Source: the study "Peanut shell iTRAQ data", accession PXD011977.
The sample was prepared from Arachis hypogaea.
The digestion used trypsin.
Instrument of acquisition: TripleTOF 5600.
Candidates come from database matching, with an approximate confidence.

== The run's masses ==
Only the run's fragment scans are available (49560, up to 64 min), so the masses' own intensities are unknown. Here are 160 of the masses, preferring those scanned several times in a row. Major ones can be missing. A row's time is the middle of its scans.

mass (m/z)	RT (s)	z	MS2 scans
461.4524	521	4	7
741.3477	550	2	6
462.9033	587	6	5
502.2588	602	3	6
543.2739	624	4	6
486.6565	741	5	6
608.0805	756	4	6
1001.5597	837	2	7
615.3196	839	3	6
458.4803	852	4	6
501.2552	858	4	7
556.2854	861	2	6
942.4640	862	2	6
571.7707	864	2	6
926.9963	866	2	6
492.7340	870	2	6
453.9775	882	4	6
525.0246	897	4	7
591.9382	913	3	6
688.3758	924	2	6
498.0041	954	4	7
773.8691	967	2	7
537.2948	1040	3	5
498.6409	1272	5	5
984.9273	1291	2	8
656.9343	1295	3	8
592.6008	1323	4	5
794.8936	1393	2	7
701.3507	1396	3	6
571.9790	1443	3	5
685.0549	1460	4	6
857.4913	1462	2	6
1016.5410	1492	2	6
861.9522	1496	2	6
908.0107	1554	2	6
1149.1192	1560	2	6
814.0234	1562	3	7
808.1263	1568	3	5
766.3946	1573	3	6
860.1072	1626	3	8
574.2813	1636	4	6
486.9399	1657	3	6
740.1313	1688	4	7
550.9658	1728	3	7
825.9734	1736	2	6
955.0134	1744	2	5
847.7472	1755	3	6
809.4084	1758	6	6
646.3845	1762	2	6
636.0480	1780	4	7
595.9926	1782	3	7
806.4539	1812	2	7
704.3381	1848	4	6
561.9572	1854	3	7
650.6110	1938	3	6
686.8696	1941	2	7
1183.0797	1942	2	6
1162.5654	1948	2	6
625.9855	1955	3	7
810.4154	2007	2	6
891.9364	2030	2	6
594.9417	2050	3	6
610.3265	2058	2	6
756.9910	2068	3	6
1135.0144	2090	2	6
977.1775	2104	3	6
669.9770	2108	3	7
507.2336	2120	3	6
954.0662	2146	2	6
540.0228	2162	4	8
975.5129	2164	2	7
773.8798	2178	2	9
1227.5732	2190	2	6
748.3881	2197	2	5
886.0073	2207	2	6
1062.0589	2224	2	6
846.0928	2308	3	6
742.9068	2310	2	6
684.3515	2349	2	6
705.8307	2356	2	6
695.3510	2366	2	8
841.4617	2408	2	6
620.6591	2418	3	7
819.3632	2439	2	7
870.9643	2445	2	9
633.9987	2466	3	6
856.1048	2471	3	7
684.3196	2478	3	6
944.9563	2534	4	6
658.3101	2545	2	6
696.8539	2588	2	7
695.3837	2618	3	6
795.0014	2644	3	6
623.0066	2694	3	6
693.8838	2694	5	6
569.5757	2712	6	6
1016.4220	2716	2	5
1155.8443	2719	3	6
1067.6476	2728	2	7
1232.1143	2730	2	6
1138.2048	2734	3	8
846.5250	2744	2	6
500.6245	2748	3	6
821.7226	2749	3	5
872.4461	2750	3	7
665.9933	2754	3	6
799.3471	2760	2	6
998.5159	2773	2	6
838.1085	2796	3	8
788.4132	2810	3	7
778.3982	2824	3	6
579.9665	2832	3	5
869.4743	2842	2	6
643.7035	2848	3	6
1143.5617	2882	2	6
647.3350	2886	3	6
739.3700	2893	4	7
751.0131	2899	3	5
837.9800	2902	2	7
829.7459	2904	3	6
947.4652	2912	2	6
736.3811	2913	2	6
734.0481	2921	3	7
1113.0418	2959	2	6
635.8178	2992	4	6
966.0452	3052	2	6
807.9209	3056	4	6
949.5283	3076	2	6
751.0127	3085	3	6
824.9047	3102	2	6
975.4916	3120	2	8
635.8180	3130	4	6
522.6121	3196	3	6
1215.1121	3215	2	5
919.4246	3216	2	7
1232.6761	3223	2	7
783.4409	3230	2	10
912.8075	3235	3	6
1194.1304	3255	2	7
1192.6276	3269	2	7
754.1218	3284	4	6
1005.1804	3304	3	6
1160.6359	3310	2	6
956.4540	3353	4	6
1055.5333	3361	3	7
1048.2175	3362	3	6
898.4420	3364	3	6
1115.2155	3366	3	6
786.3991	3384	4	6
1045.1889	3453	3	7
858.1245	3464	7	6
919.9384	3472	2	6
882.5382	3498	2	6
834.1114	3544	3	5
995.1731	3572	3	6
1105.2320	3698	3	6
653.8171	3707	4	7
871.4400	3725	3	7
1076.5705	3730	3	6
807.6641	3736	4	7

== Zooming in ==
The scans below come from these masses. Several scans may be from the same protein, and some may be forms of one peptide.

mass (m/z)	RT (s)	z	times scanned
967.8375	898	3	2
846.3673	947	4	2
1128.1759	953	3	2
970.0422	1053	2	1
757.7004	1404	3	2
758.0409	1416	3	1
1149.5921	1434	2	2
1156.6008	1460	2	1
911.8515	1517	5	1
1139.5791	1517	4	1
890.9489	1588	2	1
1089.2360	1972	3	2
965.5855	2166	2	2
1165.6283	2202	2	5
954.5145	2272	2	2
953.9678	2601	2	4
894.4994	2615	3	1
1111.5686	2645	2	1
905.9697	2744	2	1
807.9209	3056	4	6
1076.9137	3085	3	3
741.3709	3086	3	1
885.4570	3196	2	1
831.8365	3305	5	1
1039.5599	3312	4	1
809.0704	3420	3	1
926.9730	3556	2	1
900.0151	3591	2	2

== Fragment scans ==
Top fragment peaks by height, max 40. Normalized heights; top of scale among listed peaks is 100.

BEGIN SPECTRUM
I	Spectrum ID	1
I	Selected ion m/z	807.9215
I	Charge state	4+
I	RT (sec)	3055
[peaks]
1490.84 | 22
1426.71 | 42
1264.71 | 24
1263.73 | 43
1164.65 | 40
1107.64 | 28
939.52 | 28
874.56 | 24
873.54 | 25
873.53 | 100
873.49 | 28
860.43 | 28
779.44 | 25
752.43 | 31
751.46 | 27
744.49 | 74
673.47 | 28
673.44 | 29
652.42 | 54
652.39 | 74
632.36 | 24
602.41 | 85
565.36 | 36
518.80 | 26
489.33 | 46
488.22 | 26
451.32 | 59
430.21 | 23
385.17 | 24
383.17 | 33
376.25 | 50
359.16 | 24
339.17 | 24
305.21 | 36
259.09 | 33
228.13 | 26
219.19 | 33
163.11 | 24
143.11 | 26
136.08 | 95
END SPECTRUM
Ranking: {"[iTRAQ8plex]-ALIAAEYAGVQVQLAPNFEMGVSNK[iTRAQ8plex]": "99%"}
From: a variant or close relative of Elongation factor 1-gamma (Ahy_B08g089274, A0A444XX41)
Peaks accounted for: b6 873.53, immonium Y 136.08, b3 602.41, b5 744.49, y3 652.39, y1 451.32, b1 376.25, b2 489.33, b10 1263.73, y10 1426.71, b9 1164.65, whole tag 305.21, y2 565.36, b8 1107.64, y6 939.52, y4 751.46, internal-VQ 228.13, internal-APNF 430.21, b12 1490.84

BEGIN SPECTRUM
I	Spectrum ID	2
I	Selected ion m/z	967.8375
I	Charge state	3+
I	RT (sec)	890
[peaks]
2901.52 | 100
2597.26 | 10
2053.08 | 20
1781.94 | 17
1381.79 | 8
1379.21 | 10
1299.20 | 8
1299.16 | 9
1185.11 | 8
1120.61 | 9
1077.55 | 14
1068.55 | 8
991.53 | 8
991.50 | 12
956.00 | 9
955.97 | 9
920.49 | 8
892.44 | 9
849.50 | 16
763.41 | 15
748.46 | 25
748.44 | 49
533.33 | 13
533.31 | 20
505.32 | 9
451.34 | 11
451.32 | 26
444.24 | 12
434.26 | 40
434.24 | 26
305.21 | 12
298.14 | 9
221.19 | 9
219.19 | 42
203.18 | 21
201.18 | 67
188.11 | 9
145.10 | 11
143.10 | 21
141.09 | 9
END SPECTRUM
Ranking: {"[iTRAQ8plex]-EVTEEGK[iTRAQ8plex]AEAEEAATPAEK[iTRAQ8plex]": "99%"}
From: Uncharacterized protein (Ahy_A01g000719, A0A445EL02)
Peaks accounted for: p 2901.52, b1 434.26, y1 451.32, y4 748.46, b14 2053.08, b11 1781.94, y5 849.50, b4 763.41, b15^2 1077.55, b2 533.33, b13^2 991.50, a2 505.32, b5 892.44, internal-PAE 298.14, y8 1120.61, b12^2 956.00, b7 1381.79, b15-18^2 1068.55, y17^2 1185.11

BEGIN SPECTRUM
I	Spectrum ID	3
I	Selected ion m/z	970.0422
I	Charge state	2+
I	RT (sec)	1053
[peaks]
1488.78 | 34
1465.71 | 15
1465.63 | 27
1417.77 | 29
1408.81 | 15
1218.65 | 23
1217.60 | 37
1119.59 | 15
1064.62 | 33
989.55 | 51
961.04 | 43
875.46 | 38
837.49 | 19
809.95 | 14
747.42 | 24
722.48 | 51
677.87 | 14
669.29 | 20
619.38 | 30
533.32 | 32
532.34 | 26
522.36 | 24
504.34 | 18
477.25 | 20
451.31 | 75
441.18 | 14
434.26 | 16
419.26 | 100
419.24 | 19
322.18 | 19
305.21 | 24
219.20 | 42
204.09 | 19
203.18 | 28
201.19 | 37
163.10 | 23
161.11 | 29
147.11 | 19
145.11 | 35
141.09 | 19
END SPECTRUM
Ranking: {"[iTRAQ8plex]-NLSQQNLN[Deamidated]SLAK[iTRAQ8plex]": "99%"}
From: transketolase (Ahy_B09g099515, A0A444XUY6)
Peaks accounted for: b1 419.26, y1 451.31, y4 722.48, b6 989.55, p-18^2 961.04, b5 875.46, b8 1217.60, b11 1488.78, y7 1064.62, b3 619.38, b10 1417.77, b2 532.34, y2 522.36, whole tag 305.21, b4 747.42, y5 837.49, a2 504.34

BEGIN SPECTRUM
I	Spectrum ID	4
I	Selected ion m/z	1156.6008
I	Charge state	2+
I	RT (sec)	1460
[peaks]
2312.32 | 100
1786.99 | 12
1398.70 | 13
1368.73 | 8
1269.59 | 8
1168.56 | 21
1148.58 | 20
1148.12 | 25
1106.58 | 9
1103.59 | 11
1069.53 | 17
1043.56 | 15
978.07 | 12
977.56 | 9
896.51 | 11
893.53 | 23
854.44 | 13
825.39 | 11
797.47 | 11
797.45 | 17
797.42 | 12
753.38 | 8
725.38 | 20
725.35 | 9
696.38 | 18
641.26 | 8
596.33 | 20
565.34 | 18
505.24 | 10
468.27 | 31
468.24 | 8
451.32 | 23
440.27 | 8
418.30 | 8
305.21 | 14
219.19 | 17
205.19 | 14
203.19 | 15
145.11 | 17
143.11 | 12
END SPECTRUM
Ranking: {"[iTRAQ8plex]-YQEENTVTFVTMNK[iTRAQ8plex]": "99%"}
From: a variant or close relative of Elongation factor 1-gamma (Ahy_B08g089274, A0A444XX41)
Peaks accounted for: b1 468.27, p-17^2 1148.12, y1 451.32, b7 1168.56, b2 596.33, b3 725.38, y3 696.38, y4 797.45, b6 1069.53, y6 1043.56, whole tag 305.21, b9-18 1398.70, b4 854.44, y5 896.51, a1 440.27, b8 1269.59

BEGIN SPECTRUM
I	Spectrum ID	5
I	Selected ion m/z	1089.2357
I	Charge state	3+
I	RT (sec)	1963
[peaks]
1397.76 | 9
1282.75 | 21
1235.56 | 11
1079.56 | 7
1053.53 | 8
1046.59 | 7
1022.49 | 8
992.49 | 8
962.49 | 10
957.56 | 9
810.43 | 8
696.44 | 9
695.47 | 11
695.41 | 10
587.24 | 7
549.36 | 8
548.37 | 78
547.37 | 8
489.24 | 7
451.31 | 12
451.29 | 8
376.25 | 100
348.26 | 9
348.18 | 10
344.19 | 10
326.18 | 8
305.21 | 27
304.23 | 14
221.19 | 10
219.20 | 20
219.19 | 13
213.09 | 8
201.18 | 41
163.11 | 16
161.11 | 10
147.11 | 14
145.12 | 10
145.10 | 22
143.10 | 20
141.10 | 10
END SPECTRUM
Ranking: {"[iTRAQ8plex]-APM[Oxidation]IDNPDFK[iTRAQ8plex]DDPDLYVFPK[iTRAQ8plex]": "90%"}
From: Calreticulin (Ahy_A09g044816, A0A445BKU9)
Peaks accounted for: b1 376.25, y2 548.37, whole tag 305.21, y8 1282.75, y1 451.31, b6 962.49, internal-DFK[iTRAQ8plex] 695.41, y5 957.56, a1 348.26, y9 1397.76, b12^2 992.49, internal-DFK[iTRAQ8plex]D 810.43, internal-PDFK[iTRAQ8plex]DD 1022.49, y12^2 1046.59, internal-PDLY 489.24, internal-PM[Oxidation]IDN 587.24

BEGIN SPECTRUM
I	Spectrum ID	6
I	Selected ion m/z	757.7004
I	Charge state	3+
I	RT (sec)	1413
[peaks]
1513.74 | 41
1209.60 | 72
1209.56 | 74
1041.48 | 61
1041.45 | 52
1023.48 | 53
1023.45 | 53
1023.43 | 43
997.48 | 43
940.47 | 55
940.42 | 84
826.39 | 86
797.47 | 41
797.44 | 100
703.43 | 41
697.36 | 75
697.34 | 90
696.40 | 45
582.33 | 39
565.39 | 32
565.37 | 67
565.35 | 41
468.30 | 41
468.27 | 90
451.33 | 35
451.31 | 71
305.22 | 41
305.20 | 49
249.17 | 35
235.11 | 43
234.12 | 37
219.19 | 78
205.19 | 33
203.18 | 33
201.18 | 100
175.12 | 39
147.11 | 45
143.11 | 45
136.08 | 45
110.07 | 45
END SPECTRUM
Ranking: {"[iTRAQ8plex]-YNDENTVSFVTMNK[iTRAQ8plex] via the M+1 peak": "85%"}
From: a variant or close relative of Elongation factor 1-gamma (Ahy_B08g089274, A0A444XX41)
Peaks accounted for: y4 797.44, b1 468.27, b3 697.34, b4 826.39, b5 940.42, b8-18 1209.56, y1 451.31, y2 565.37, b6 1041.48, b6-18 1023.48, immonium Y 136.08, y3 696.40, internal-SF 235.11, b2 582.33

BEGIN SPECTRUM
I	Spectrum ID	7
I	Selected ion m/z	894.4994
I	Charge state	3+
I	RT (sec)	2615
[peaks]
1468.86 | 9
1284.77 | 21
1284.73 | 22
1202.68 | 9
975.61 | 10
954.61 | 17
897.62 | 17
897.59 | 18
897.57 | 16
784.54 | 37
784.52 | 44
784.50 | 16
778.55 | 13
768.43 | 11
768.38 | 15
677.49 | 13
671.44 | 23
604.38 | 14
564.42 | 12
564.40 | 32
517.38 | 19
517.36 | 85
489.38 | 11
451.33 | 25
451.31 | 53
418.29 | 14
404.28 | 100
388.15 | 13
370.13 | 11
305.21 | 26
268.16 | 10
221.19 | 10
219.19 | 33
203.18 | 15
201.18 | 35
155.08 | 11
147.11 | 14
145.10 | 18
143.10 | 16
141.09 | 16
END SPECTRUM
Ranking: {"[iTRAQ8plex]-VLPGLIGGSADLASSNM[Oxidation]TLLK[iTRAQ8plex]": "60%", "[iTRAQ8plex]-VLPGLLGGSADLASSNM[Oxidation]TLLK[iTRAQ8plex]": "35%"}
These differ only by I and L, which have the same mass.
From: transketolase (Ahy_B09g099515, A0A444XUY6)
Fragments explained for the first candidate: b1 404.28, b2 517.36, y1 451.31, b5 784.52, y2 564.40, whole tag 305.21, b4 671.44, b11 1284.73, b7 954.61, b6 897.62, y4 778.55, y3 677.49, internal-PG 155.08, a2 489.38, y6-64 975.61, internal-LPG 268.16, b13 1468.86

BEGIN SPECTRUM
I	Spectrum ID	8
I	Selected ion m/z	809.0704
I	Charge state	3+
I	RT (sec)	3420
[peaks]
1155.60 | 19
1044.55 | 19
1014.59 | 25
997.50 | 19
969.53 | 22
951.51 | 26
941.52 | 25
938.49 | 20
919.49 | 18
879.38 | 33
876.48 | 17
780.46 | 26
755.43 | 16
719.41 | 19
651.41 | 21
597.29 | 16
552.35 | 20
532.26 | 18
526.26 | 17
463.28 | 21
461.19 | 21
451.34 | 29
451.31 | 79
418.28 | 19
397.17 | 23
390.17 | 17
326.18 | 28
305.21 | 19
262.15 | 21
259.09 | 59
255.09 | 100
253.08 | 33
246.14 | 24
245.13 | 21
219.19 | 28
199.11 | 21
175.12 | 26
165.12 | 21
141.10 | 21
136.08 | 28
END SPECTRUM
Ranking: unassigned

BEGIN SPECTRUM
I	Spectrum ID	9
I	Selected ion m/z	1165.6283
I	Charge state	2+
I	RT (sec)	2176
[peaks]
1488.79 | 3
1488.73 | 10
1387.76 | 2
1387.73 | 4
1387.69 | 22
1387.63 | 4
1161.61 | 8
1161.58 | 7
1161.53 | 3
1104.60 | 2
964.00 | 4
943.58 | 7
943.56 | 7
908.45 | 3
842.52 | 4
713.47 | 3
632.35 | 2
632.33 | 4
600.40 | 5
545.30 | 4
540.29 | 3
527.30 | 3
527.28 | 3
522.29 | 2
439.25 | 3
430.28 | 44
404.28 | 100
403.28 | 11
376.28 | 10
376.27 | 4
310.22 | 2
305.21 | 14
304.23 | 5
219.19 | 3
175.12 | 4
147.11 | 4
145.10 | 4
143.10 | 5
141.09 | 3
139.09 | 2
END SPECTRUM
Ranking: {"[iTRAQ8plex]-VPVLETPEGPVFESN[Deamidated]AIAR": "85%"}
From: Elongation factor 1-gamma (Ahy_B08g089274, A0A444XX41)
Peaks accounted for: b1 404.28, y4 430.28, y13 1387.69, whole tag 305.21, a1 376.28, y14 1488.73, b6 943.58, y11 1161.58, b3 600.40, y1 175.12, y5 545.30, y6 632.33, y18^2 964.00, b5 842.52, internal-PVLE 439.25, internal-PVLET 540.29, y8 908.45, b4 713.47

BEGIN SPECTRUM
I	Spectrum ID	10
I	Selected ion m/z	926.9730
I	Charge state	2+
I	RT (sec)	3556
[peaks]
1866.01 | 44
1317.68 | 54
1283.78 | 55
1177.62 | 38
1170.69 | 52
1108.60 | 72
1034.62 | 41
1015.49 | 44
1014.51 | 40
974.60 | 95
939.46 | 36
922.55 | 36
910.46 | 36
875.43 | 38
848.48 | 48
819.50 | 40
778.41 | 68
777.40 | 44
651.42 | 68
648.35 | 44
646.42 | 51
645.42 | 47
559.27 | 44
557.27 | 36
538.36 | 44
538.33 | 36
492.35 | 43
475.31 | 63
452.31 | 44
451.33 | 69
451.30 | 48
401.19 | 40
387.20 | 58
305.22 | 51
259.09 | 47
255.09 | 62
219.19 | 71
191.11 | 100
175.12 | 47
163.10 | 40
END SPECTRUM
Ranking: none found

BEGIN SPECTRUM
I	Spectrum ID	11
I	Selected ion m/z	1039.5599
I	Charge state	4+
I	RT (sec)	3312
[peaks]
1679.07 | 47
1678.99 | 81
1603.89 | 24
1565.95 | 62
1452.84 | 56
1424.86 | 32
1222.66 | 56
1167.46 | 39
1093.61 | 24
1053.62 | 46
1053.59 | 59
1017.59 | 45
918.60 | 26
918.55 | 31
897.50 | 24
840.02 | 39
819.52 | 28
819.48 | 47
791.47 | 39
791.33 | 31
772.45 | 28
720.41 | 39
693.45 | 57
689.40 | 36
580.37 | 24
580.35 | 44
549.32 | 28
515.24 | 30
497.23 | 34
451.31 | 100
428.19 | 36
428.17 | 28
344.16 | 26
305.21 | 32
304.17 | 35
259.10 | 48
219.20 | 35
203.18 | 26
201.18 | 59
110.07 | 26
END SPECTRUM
Ranking: {"[iTRAQ8plex]-SLTNVVVLGAGHLLPSDQPVTSQAMIEDWVLEK[iTRAQ8plex]": "90%"}
From: Carboxypeptidase (Ahy_B04g070117, A0A444ZEZ9)
Peaks accounted for: y1 451.31, b14 1678.99, b13 1565.95, b18^2 1053.59, y3 693.45, y7 1222.66, b12 1452.84, b5 819.48, b7 1017.59, y2 580.35, b4 720.41, b14^2 840.02, a12 1424.86, whole tag 305.21, b6 918.55, internal-PSDQ 428.17, immonium H 110.07, y6 1093.61

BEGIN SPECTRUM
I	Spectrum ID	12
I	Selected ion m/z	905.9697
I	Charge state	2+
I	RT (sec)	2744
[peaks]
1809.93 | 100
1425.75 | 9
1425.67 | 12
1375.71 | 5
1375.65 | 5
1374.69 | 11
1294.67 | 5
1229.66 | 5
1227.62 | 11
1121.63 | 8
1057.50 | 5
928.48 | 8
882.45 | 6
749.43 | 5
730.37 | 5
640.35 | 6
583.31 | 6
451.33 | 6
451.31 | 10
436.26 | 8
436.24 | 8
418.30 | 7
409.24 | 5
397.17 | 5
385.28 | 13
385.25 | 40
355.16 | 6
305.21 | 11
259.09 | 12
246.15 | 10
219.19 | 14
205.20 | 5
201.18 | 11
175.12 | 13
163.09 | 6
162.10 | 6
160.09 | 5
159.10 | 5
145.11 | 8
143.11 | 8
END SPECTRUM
Ranking: {"[iTRAQ8plex]-MFGLEGELEDPLR via the M+1 peak": "99%"}
From: Auxin response factor (Ahy_A10g051300, A0A445BCB0)
Peaks accounted for: p 1809.93, y3 385.25, y1 175.12, b10 1425.67, y12 1374.69, y11 1227.62, whole tag 305.21, y8 928.48, b1 436.26, y7^2 436.24, b2 583.31, b3 640.35, b5 882.45, y9 1057.50

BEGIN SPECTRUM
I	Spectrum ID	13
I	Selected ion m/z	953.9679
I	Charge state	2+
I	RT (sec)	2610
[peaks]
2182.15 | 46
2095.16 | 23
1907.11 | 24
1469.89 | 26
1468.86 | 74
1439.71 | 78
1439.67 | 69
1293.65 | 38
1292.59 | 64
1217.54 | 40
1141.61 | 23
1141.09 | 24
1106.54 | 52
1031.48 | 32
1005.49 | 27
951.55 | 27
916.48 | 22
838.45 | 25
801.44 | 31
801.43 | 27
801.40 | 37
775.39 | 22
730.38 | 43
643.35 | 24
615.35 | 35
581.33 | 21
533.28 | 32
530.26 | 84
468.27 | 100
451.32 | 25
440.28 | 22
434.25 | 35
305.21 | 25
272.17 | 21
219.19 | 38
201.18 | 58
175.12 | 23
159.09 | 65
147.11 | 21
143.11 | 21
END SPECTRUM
Ranking: {"[iTRAQ8plex]-YFWTMVNQPNFR": "99%"}
From: Elongation factor 1-gamma (Ahy_B08g089274, A0A444XX41)
Peaks accounted for: b1 468.27, y11 1439.67, immonium W 159.09, y10 1292.59, y9 1106.54, b2 615.35, y4 533.28, y8 1005.49, b3 801.43, whole tag 305.21, y1 175.12, a1 440.28, y6 775.39

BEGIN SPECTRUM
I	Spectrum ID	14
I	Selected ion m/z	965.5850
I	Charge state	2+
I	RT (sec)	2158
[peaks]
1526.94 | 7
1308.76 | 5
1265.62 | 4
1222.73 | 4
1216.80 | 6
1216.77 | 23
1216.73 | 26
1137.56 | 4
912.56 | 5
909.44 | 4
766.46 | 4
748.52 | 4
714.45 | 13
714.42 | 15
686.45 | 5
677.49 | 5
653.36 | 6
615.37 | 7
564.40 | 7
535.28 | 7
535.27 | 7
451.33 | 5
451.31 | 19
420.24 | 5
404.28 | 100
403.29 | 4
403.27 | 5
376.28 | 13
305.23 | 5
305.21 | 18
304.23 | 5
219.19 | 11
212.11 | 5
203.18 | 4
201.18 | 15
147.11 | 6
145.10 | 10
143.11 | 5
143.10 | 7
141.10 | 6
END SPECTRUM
Ranking: {"[iTRAQ8plex]-VPNVPGGGLSALLK[iTRAQ8plex]": "99%"}
From: Prohibitin (Ahy_A03g016096, A0A445E2A0)
Peaks accounted for: b1 404.28, y10 1216.77, y1 451.31, whole tag 305.21, b4 714.45, a1 376.28, b3 615.37, y2 564.40, y13 1526.94, y3 677.49, a4 686.45, y4 748.52

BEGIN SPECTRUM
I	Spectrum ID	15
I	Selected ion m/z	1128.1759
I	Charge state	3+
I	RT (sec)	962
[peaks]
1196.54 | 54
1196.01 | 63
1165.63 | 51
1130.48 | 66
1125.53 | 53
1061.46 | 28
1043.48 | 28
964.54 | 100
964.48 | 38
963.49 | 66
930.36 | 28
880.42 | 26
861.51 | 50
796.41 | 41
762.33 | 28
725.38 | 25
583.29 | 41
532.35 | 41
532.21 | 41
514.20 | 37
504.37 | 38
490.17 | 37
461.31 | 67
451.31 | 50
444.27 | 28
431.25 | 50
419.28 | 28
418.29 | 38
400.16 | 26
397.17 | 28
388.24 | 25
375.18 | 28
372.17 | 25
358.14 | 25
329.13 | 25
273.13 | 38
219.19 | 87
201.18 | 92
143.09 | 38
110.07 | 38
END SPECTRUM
Ranking: {"[iTRAQ8plex]-RAPPYFEC[Carbamidomethyl]TC[Carbamidomethyl]GDTFDHC[Carbamidomethyl]PAAC[Carbamidomethyl]NK[iTRAQ8plex]": "90%"}
From: Bowman-Birk type proteinase inhibitor B-II (P01067)
Peaks accounted for: y6 964.54, b1 461.31, b7 1165.63, y1 451.31, b2 532.35, b7^2 583.29, y4 796.41, a2 504.37, immonium H 110.07, internal-PAAC[Carbamidomethyl]N 514.20, y10^2 762.33, b15^2 1061.46, internal-FDH 400.16, y3 725.38, internal-C[Carbamidomethyl]PA 329.13

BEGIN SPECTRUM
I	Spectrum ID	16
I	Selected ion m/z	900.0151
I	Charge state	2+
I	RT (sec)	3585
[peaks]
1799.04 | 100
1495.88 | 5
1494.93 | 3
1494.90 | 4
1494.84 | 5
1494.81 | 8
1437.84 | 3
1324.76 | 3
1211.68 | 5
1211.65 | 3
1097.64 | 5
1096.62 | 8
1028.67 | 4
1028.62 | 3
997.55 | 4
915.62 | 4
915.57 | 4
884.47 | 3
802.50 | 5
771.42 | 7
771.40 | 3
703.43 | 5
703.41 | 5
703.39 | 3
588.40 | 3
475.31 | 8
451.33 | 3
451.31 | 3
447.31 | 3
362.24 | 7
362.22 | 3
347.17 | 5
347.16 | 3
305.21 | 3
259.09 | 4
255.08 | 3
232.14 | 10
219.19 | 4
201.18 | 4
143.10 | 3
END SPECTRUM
Ranking: {"[iTRAQ8plex]-GILDVLLPVLDDGR": "99%"}
From: Jacalin-type lectin domain-containing protein (Ahy_B04g073188, A0A444ZPU9)
Peaks accounted for: y2 232.14, b2 475.31, y10 1096.62, b1 362.24, b4 703.43, y11 1211.68, y10 iso1 1097.64, y3 347.17, b5 802.50, b6 915.57, y9 997.55, b7 1028.67, y7 771.40, y8 884.47, b3 588.40, a2 447.31, whole tag 305.21, y12 1324.76, y13 1437.84

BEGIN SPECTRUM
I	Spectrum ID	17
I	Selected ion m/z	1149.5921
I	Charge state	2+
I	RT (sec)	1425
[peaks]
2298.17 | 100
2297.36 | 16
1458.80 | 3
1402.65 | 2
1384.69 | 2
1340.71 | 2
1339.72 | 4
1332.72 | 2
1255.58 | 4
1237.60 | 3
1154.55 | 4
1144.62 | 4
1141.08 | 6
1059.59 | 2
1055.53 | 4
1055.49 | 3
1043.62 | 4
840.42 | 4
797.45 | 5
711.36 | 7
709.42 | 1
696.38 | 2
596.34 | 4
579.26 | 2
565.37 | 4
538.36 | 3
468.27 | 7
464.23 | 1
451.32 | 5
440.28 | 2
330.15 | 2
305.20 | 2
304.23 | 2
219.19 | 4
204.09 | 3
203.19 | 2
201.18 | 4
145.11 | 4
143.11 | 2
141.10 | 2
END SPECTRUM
Ranking: {"[iTRAQ8plex]-YQDENTVTFVTMNK[iTRAQ8plex]": "99%"}
From: Elongation factor 1-gamma (Ahy_B08g089274, A0A444XX41)
Peaks accounted for: p 2298.17, b3 711.36, b1 468.27, p-17^2 1141.08, y4 797.45, y1 451.32, y7 1144.62, b2 596.34, b4 840.42, y6 1043.62, b7 1154.55, b8 1255.58, y2 565.37, b8-18 1237.60, y10 1458.80, b6 1055.49, y3 696.38, b9-18 1384.69, b9 1402.65, a1 440.28

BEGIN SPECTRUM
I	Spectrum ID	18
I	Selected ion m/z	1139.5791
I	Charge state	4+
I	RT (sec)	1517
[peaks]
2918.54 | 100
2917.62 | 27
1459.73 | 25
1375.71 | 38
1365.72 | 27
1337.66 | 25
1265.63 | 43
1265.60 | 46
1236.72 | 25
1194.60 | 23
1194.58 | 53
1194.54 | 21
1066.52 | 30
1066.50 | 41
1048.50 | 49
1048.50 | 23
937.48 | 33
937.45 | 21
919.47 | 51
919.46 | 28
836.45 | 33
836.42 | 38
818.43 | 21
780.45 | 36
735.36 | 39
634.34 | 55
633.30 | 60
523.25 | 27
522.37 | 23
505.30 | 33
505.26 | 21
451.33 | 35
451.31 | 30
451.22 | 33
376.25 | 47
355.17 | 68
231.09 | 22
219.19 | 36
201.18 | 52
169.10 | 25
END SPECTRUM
Ranking: {"[iTRAQ8plex]-AEETTTEQAATEAPAPEQPATEEAK[iTRAQ8plex]EETIIEEAK[iTRAQ8plex]": "90%"}
From: Uncharacterized protein (Ahy_A01g000719, A0A445EL02)
Peaks accounted for: y21 2918.54, internal-PEQ 355.17, b3 634.34, b8 1194.58, b7-18 1048.50, b1 376.25, b9 1265.63, b4 735.36, y19^2 1375.71, b5 836.42, y4 780.45, b6 937.48, b2 505.30, b7 1066.52, y1 451.31, b6-18 919.46, y9 1365.72, internal-PAPEQ 523.25, internal-AP 169.10, y21^2 1459.73, y8 1236.72, y2 522.37, internal-ET 231.09, b5-18 818.43

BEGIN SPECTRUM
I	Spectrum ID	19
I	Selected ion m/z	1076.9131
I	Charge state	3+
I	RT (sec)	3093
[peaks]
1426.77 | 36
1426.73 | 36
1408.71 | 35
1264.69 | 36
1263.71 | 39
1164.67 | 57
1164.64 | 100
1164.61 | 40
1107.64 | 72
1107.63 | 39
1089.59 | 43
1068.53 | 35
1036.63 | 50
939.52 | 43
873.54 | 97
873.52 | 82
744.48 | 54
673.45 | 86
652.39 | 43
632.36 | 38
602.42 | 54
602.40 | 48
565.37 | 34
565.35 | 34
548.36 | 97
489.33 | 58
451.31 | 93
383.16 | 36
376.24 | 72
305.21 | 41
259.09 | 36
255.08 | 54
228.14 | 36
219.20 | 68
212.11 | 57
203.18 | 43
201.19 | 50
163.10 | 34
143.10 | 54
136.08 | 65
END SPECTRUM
The same neutral mass as scan 1, in a different charge state. The peaks in common include that scan's b8, b9, b10, y1, y2, y3, y6 and y10.
Ranking: {"[iTRAQ8plex]-ALIAAEYAGVQVQLAPNFEMGVSNK[iTRAQ8plex]": "99%"}
From: a variant or close relative of Elongation factor 1-gamma (Ahy_B08g089274, A0A444XX41)
Peaks accounted for: b9 1164.64, b6 873.54, y1 451.31, b4 673.45, b1 376.24, immonium Y 136.08, b2 489.33, b3 602.42, b5 744.48, b7 1036.63, y3 652.39, y6 939.52, b8-18 1089.59, whole tag 305.21, b10 1263.71, b8 1107.63, b10 iso1 1264.69, y10 1426.73, y7 1068.53, y10-18 1408.71, y2 565.37

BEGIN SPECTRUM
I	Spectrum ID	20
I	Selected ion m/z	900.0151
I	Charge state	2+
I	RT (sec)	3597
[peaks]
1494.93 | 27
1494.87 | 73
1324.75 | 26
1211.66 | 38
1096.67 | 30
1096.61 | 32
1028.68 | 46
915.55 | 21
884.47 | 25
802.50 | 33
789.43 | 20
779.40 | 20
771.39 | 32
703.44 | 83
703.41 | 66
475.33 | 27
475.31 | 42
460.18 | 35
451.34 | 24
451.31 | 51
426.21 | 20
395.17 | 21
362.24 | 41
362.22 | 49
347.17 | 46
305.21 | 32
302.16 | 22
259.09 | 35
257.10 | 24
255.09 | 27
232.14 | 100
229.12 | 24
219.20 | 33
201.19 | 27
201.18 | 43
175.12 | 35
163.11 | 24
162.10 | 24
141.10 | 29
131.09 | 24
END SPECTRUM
Same precursor as scan 16 and at about the same time. The peaks in common include that scan's b7, y2, y3, y7, y8, y10, y11 and y12.
Ranking: {"[iTRAQ8plex]-GILDVLLPVLDDGR": "99%"}
From: Jacalin-type lectin domain-containing protein (Ahy_B04g073188, A0A444ZPU9)
Peaks accounted for: y2 232.14, b4 703.44, b7 1028.68, y3 347.17, b2 475.31, b1 362.24, y11 1211.66, y1 175.12, b5 802.50, y7 771.39, y10 1096.61, whole tag 305.21, y12 1324.75, y8 884.47, internal-LD 229.12, b6 915.55

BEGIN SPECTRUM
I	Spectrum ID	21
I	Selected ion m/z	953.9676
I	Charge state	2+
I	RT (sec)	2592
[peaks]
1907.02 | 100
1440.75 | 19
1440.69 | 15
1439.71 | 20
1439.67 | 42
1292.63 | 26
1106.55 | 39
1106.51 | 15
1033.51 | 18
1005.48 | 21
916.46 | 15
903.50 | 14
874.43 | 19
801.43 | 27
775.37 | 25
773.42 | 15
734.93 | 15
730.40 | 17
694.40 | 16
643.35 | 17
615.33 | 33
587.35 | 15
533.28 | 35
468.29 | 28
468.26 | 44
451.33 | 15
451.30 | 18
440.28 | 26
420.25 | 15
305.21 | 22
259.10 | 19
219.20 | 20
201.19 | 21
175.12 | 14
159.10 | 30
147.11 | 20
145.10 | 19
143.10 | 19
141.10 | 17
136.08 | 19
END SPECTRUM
The same precursor as scan 13 and at about the same time. Shared peaks include scan 13's b1, b3, y1, y4, y6, y8, y9 and y11.
Ranking: {"[iTRAQ8plex]-YFWTMVNQPNFR": "99%"}
From: Elongation factor 1-gamma (Ahy_B08g089274, A0A444XX41)
Peaks accounted for: b1 468.26, y11 1439.67, y9 1106.55, y4 533.28, b2 615.33, b3 801.43, y10 1292.63, a1 440.28, y6 775.37, whole tag 305.21, y8 1005.48, immonium Y 136.08, y7 874.43, b5 1033.51, y11 iso1 1440.69, a3 773.42, a2 587.35, y1 175.12

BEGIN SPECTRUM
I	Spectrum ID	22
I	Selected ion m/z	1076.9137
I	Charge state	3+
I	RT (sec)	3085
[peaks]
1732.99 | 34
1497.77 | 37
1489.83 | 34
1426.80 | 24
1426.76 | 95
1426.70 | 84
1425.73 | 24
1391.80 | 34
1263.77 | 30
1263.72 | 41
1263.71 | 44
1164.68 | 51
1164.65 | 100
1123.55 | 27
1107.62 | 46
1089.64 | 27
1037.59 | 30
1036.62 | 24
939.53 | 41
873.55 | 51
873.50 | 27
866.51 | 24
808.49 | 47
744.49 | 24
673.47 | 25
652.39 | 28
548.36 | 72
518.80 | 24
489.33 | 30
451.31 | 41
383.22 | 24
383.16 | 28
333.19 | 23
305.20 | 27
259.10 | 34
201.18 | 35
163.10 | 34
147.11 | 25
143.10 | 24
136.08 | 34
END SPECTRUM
The same precursor as scan 19 and at about the same time. The peaks in common include scan 19's b7, b8, b9, b10, y1, y3, y6 and y10.
Ranking: {"[iTRAQ8plex]-ALIAAEYAGVQVQLAPNFEMGVSNK[iTRAQ8plex]": "99%"}
From: a variant or close relative of Elongation factor 1-gamma (Ahy_B08g089274, A0A444XX41)
Peaks accounted for: b9 1164.65, y10 1426.76, b6 873.55, y5 808.49, b8 1107.62, b10 1263.72, y6 939.53, y1 451.31, y11 1497.77, immonium Y 136.08, b11 1391.80, b2 489.33, y3 652.39, b8-18 1089.64, b4 673.47, b7 1036.62, b5 744.49

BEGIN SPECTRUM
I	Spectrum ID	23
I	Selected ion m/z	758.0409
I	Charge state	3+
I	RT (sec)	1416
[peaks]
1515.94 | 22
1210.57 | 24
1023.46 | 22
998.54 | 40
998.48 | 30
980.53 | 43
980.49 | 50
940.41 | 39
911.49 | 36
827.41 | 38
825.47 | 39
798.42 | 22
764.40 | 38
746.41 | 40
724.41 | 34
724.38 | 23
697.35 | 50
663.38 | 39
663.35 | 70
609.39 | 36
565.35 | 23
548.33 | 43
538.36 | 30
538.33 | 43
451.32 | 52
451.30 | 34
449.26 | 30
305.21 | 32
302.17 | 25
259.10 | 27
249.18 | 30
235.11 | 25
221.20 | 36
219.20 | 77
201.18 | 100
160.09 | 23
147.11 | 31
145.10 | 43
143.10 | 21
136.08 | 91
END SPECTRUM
Ranking: {"[iTRAQ8plex]-YNDENTVSFVTMNK[iTRAQ8plex] via the M+2 peak": "50%", "[iTRAQ8plex]-YNDENTVSFVTMN[Deamidated]K[iTRAQ8plex] via the M+1 peak": "30%"}
Either deamidation, or the instrument picked a heavier isotope.
From: a variant or close relative of Elongation factor 1-gamma (Ahy_B08g089274, A0A444XX41), if the peptide is right
Fragments explained for the first candidate: immonium Y 136.08, y1 451.32, b3 697.35, y2-17 548.33, b5 940.41, whole tag 305.21, b8-17 1210.57, y2 565.35, b6-18 1023.46

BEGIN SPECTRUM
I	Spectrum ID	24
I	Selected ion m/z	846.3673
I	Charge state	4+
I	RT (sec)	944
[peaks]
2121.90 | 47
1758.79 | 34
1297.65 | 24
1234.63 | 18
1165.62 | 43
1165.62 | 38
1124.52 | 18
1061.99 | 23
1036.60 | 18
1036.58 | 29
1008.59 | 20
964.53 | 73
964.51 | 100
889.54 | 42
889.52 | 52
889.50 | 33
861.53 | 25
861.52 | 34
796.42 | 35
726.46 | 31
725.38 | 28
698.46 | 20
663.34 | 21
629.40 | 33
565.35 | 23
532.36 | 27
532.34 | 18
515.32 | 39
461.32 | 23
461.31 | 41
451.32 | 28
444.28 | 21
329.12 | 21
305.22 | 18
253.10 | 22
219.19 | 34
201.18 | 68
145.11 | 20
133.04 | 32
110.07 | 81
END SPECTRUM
The same neutral mass as scan 15, in a different charge state and at about the same time. The peaks in common include that scan's b1, b2, b7, y1, y3, y4 and y6.
Ranking: {"[iTRAQ8plex]-RAPPYFEC[Carbamidomethyl]TC[Carbamidomethyl]GDTFDHC[Carbamidomethyl]PAAC[Carbamidomethyl]NK[iTRAQ8plex]": "99%"}
From: Bowman-Birk type proteinase inhibitor B-II (P01067)
Peaks accounted for: immonium H 110.07, y6 964.53, b5 889.52, b15 2121.90, b7 1165.62, b1 461.31, b2-17 515.32, y4 796.42, b12 1758.79, b3 629.40, immonium C(cam) 133.04, b4 726.46, y3 725.38, y1 451.32, b2 532.36, a5 861.53, y2 565.35, internal-DH 253.10, b8^2 663.34, internal-C[Carbamidomethyl]PA 329.12, a4 698.46, a6 1008.59, y7 1124.52, b6 1036.60, whole tag 305.22

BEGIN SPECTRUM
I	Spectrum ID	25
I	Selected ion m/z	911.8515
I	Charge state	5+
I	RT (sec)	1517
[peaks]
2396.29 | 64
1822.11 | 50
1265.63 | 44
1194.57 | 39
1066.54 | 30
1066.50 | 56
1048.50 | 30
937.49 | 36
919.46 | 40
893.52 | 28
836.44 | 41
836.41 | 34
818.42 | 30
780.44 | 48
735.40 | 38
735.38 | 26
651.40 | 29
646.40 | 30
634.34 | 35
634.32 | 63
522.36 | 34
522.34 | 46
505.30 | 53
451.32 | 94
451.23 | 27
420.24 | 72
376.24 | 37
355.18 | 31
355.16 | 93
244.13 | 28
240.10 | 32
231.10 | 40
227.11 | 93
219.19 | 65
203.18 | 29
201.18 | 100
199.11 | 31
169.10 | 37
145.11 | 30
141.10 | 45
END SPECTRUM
Same neutral mass as scan 18, in a different charge state and at about the same time. Shared peaks include that scan's b4, b6, b7, b8, b9, y1, y2 and y4.
Ranking: {"[iTRAQ8plex]-AEETTTEQAATEAPAPEQPATEEAK[iTRAQ8plex]EETIIEEAK[iTRAQ8plex]": "90%"}
From: Uncharacterized protein (Ahy_A01g000719, A0A445EL02)
Peaks accounted for: y1 451.32, internal-PEQ 355.16, internal-PE 227.11, y16 2396.29, b2 505.30, y4 780.44, internal-AP-28 141.10, b9 1265.63, b5 836.44, internal-ET 231.10, b6-18 919.46, b8 1194.57, b1 376.24, internal-AP 169.10, b6 937.49, b3 634.34, y2 522.36, internal-PE-28 199.11, b5-18 818.42, b7-18 1048.50, b7 1066.54, y3 651.40, internal-AAT 244.13, y5 893.52, b4 735.38

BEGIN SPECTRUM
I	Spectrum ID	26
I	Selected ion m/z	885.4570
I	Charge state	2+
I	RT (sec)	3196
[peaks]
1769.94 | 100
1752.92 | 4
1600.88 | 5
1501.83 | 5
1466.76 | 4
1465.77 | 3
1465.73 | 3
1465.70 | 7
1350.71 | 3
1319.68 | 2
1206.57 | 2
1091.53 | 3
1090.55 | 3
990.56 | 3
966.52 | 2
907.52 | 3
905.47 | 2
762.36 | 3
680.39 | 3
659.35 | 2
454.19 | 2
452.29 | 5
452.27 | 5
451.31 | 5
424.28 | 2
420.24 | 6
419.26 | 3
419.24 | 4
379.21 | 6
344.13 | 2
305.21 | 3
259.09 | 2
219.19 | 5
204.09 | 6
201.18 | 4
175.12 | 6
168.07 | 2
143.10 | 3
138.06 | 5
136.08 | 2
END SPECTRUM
Ranking: {"[iTRAQ8plex]-DFANLLAQVDGFR": "90%"}
From: PROP1-like PPR domain-containing protein (Ahy_A06g026902, A0A445CM17)
Peaks accounted for: p 1769.94, y3 379.21, b1 420.24, y1 175.12, y12 1350.71, whole tag 305.21, y8 905.47
Likely interfering peptide: [iTRAQ8plex]-FLDNLTPMDLMR, charge 2, m/z 885.47; its peaks: y3 419.24, b3 680.39, y6 762.36, b5 907.52

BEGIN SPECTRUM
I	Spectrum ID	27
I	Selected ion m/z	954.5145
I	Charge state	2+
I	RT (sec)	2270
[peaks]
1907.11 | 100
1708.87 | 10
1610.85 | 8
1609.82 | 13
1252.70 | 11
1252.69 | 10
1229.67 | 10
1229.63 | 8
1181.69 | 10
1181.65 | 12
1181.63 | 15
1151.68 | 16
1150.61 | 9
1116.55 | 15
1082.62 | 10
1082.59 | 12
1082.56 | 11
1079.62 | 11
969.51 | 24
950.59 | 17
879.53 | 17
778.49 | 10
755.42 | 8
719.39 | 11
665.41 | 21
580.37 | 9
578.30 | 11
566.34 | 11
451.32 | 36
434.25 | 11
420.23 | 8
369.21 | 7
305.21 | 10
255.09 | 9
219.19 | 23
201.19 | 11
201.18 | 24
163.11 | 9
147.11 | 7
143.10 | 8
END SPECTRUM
Ranking: {"[iTRAQ8plex]-SGELFDYIVEK[iTRAQ8plex]": "90%"}
From: non-specific serine/threonine protein kinase (Ahy_A04g017606, A0A445DBL6)
Peaks accounted for: y1 451.32, b7 1116.55, b3 578.30, whole tag 305.21, y2 580.37, b8 1229.63

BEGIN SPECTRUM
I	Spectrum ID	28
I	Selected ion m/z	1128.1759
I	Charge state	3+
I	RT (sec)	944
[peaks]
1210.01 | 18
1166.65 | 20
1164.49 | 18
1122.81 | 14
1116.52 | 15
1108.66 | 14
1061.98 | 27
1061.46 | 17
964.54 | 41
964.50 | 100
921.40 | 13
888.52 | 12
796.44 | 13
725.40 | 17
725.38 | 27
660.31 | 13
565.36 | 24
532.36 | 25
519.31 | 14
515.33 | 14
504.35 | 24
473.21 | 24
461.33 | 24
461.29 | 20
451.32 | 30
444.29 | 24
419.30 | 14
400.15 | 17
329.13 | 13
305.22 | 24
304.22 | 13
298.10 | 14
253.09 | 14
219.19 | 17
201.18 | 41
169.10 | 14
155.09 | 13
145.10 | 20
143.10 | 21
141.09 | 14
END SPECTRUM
The same precursor as scan 15 and at about the same time. Recurring here: scan 15's b2, b15^2 and y1.
Ranking: {"[iTRAQ8plex]-RAPPYFEC[Carbamidomethyl]TC[Carbamidomethyl]GDTFDHC[Carbamidomethyl]PAAC[Carbamidomethyl]NK[iTRAQ8plex]": "90%"}
From: Bowman-Birk type proteinase inhibitor B-II (P01067)
Peaks accounted for: y6 964.50, y1 451.32, b15^2 iso1 1061.98, b2 532.36, whole tag 305.22, b1 461.33, y2 565.36, a2 504.35, b17^2 1210.01, y3 725.40, b15^2 1061.46, b2-17 515.33, internal-C[Carbamidomethyl]PA 329.13, y4 796.44, b13-18^2 921.40

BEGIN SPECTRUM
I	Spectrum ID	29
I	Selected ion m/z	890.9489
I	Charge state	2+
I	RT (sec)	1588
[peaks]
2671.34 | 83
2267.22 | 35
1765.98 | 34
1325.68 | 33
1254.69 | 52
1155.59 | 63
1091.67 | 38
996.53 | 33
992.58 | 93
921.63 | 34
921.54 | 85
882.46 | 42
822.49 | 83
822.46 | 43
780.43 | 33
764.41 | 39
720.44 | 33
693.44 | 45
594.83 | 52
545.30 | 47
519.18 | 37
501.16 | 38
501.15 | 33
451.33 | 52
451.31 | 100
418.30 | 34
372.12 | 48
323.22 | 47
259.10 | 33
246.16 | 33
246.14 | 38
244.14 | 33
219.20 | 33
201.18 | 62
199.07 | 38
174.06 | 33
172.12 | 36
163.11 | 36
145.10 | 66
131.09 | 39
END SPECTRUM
Ranking: {"[Acetyl]-MESENGVAVEIEK[iTRAQ8plex]": "99%"}
From: non-specific serine/threonine protein kinase (Ahy_A10g047432, A0A445B2I4)
Peaks accounted for: y6 992.58, y5 921.54, y4 822.49, y1 451.33, b3-18 372.12, y3 693.44, p-17^2 882.46, y7 1091.67, b4-18 501.16, b4 519.18, b1 174.06

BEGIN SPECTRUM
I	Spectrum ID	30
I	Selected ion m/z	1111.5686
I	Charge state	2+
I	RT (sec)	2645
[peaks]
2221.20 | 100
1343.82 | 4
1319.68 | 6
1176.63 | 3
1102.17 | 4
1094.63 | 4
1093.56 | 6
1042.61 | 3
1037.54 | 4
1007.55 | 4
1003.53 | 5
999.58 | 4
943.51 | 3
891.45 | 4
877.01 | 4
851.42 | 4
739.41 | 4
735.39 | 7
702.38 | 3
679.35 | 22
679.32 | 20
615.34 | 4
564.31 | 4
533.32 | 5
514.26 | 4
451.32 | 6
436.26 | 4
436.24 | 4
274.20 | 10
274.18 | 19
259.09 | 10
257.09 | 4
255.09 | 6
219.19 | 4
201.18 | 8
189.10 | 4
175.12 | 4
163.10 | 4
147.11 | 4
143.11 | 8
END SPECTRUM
Ranking: {"[iTRAQ8plex]-MQDPNFLEEAQLIDVR": "90%"}
From: Rhodanese domain-containing protein (Ahy_B03g068331, A0A445A9D2)
Peaks accounted for: b3 679.35, y2 274.18, b1 436.26, b2 564.31, y1 175.12, b6 1037.54, y8 943.51

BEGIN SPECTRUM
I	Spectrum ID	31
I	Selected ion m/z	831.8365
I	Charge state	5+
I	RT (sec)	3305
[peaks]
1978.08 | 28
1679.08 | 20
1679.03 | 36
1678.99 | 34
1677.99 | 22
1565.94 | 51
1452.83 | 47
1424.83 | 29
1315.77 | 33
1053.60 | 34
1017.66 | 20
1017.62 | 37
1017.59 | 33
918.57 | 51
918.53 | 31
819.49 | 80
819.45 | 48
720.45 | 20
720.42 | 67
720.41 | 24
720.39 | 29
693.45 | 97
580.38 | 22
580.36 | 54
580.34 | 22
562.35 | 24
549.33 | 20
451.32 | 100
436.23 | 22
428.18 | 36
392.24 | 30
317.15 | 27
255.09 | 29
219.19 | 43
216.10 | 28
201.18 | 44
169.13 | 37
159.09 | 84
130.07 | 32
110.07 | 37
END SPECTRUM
The same neutral mass as scan 11, at another charge and at about the same time. Shared peaks include scan 11's b5, b6, b12, b13, b18^2, y1, y2 and y3.
Ranking: {"[iTRAQ8plex]-SLTNVVVLGAGHLLPSDQPVTSQAMIEDWVLEK[iTRAQ8plex]": "90%"}
From: Carboxypeptidase (Ahy_B04g070117, A0A444ZEZ9)
Peaks accounted for: y1 451.32, y3 693.45, immonium W 159.09, b5 819.49, b4 720.42, y2 580.36, b6 918.57, b13 1565.94, b12 1452.83, immonium H 110.07, b7 1017.62, internal-PSDQ 428.18, b14 1679.03, b18^2 1053.60, b11 1315.77, b1 392.24, internal-TN 216.10, b17 1978.08, internal-TSQ 317.15, y2-18 562.35

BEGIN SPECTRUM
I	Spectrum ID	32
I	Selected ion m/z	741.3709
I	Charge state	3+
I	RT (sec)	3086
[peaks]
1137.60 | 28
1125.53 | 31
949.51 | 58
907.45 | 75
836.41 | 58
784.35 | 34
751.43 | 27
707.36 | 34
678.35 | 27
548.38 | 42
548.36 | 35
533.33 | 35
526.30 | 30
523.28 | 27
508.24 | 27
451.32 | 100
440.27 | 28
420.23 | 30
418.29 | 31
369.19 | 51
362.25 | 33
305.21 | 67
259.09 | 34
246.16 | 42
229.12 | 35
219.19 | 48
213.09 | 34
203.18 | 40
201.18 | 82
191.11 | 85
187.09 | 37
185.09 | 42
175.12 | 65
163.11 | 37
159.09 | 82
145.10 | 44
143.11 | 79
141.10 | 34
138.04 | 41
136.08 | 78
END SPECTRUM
Ranking: {"[iTRAQ8plex]-SWEEAFAAAGFGGWK[iTRAQ8plex]": "90%"}
From: Phosphoglycerate mutase family protein (Ahy_A04g020991, A0A445DJA9)
Peaks accounted for: y1 451.32, immonium W 159.09, b5 907.45, whole tag 305.21, b4 836.41, b3 707.36, b7 1125.53, y4 751.43

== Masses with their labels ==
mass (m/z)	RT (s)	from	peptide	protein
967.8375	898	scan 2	[iTRAQ8plex]-EVTEEGK[iTRAQ8plex]AEAEEAATPAEK[iTRAQ8plex]	Uncharacterized protein (A0A445EL02)
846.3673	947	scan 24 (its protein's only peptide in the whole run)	[iTRAQ8plex]-RAPPYFEC[Carbamidomethyl]TC[Carbamidomethyl]GDTFDHC[Carbamidomethyl]PAAC[Carbamidomethyl]NK[iTRAQ8plex]	Bowman-Birk type proteinase inhibitor B-II (P01067) (rests on one peptide)
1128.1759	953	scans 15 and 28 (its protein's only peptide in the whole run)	[iTRAQ8plex]-RAPPYFEC[Carbamidomethyl]TC[Carbamidomethyl]GDTFDHC[Carbamidomethyl]PAAC[Carbamidomethyl]NK[iTRAQ8plex]	Bowman-Birk type proteinase inhibitor B-II (P01067) (rests on one peptide)
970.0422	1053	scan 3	[iTRAQ8plex]-NLSQQNLN[Deamidated]SLAK[iTRAQ8plex]	transketolase (A0A444XUY6)
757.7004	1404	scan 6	[iTRAQ8plex]-YNDENTVSFVTMNK[iTRAQ8plex] via the M+1 peak	a variant or close relative of Elongation factor 1-gamma (A0A444XX41)
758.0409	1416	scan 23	[iTRAQ8plex]-YNDENTVSFVTMNK[iTRAQ8plex] via the M+2 peak (uncertain)	a variant or close relative of Elongation factor 1-gamma (A0A444XX41), if the peptide is right
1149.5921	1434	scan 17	[iTRAQ8plex]-YQDENTVTFVTMNK[iTRAQ8plex]	Elongation factor 1-gamma (A0A444XX41)
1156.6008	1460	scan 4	[iTRAQ8plex]-YQEENTVTFVTMNK[iTRAQ8plex]	a variant or close relative of Elongation factor 1-gamma (A0A444XX41)
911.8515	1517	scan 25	[iTRAQ8plex]-AEETTTEQAATEAPAPEQPATEEAK[iTRAQ8plex]EETIIEEAK[iTRAQ8plex]	Uncharacterized protein (A0A445EL02)
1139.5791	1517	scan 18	[iTRAQ8plex]-AEETTTEQAATEAPAPEQPATEEAK[iTRAQ8plex]EETIIEEAK[iTRAQ8plex]	Uncharacterized protein (A0A445EL02)
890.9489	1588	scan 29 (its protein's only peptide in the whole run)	[Acetyl]-MESENGVAVEIEK[iTRAQ8plex]	non-specific serine/threonine protein kinase (A0A445B2I4) (rests on one peptide)
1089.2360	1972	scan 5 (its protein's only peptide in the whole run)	[iTRAQ8plex]-APM[Oxidation]IDNPDFK[iTRAQ8plex]DDPDLYVFPK[iTRAQ8plex]	Calreticulin (A0A445BKU9) (rests on one peptide)
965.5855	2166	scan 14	[iTRAQ8plex]-VPNVPGGGLSALLK[iTRAQ8plex]	Prohibitin (A0A445E2A0)
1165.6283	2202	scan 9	[iTRAQ8plex]-VPVLETPEGPVFESN[Deamidated]AIAR	Elongation factor 1-gamma (A0A444XX41)
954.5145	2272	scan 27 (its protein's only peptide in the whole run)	[iTRAQ8plex]-SGELFDYIVEK[iTRAQ8plex]	non-specific serine/threonine protein kinase (A0A445DBL6) (rests on one peptide)
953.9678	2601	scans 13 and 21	[iTRAQ8plex]-YFWTMVNQPNFR	Elongation factor 1-gamma (A0A444XX41)
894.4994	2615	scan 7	[iTRAQ8plex]-VLPGLIGGSADLASSNM[Oxidation]TLLK[iTRAQ8plex] (I or L uncertain)	transketolase (A0A444XUY6)
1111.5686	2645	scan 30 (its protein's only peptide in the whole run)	[iTRAQ8plex]-MQDPNFLEEAQLIDVR	Rhodanese domain-containing protein (A0A445A9D2) (rests on one peptide)
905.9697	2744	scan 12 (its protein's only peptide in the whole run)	[iTRAQ8plex]-MFGLEGELEDPLR via the M+1 peak	Auxin response factor (A0A445BCB0) (rests on one peptide)
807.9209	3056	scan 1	[iTRAQ8plex]-ALIAAEYAGVQVQLAPNFEMGVSNK[iTRAQ8plex]	a variant or close relative of Elongation factor 1-gamma (A0A444XX41)
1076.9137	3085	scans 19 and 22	[iTRAQ8plex]-ALIAAEYAGVQVQLAPNFEMGVSNK[iTRAQ8plex]	a variant or close relative of Elongation factor 1-gamma (A0A444XX41)
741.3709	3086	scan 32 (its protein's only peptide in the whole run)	[iTRAQ8plex]-SWEEAFAAAGFGGWK[iTRAQ8plex]	Phosphoglycerate mutase family protein (A0A445DJA9) (rests on one peptide)
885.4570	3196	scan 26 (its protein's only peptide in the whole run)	[iTRAQ8plex]-DFANLLAQVDGFR	PROP1-like PPR domain-containing protein (A0A445CM17) (rests on one peptide)
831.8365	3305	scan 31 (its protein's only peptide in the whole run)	[iTRAQ8plex]-SLTNVVVLGAGHLLPSDQPVTSQAMIEDWVLEK[iTRAQ8plex]	Carboxypeptidase (A0A444ZEZ9) (rests on one peptide)
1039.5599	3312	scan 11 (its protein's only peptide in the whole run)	[iTRAQ8plex]-SLTNVVVLGAGHLLPSDQPVTSQAMIEDWVLEK[iTRAQ8plex]	Carboxypeptidase (A0A444ZEZ9) (rests on one peptide)
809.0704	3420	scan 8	no label	-
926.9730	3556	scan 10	no label	-
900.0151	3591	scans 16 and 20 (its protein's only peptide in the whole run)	[iTRAQ8plex]-GILDVLLPVLDDGR	Jacalin-type lectin domain-containing protein (A0A444ZPU9) (rests on one peptide)

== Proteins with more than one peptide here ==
- Scans 1, 4, 6, 9, 13, 17, 19, 21 and 22: 6 peptides of Elongation factor 1-gamma (Ahy_B08g089274, A0A444XX41) or of its close relatives. Scan 23 may belong here too.
- Scans 2, 18 and 25: 2 peptides of Uncharacterized protein (Ahy_A01g000719, A0A445EL02). These scans cover residues 25-58 and 86-104 of its 161 residues.
- Scans 3 and 7: 2 peptides of transketolase (Ahy_B09g099515, A0A444XUY6). These scans cover residues 455-487 of its 761 residues.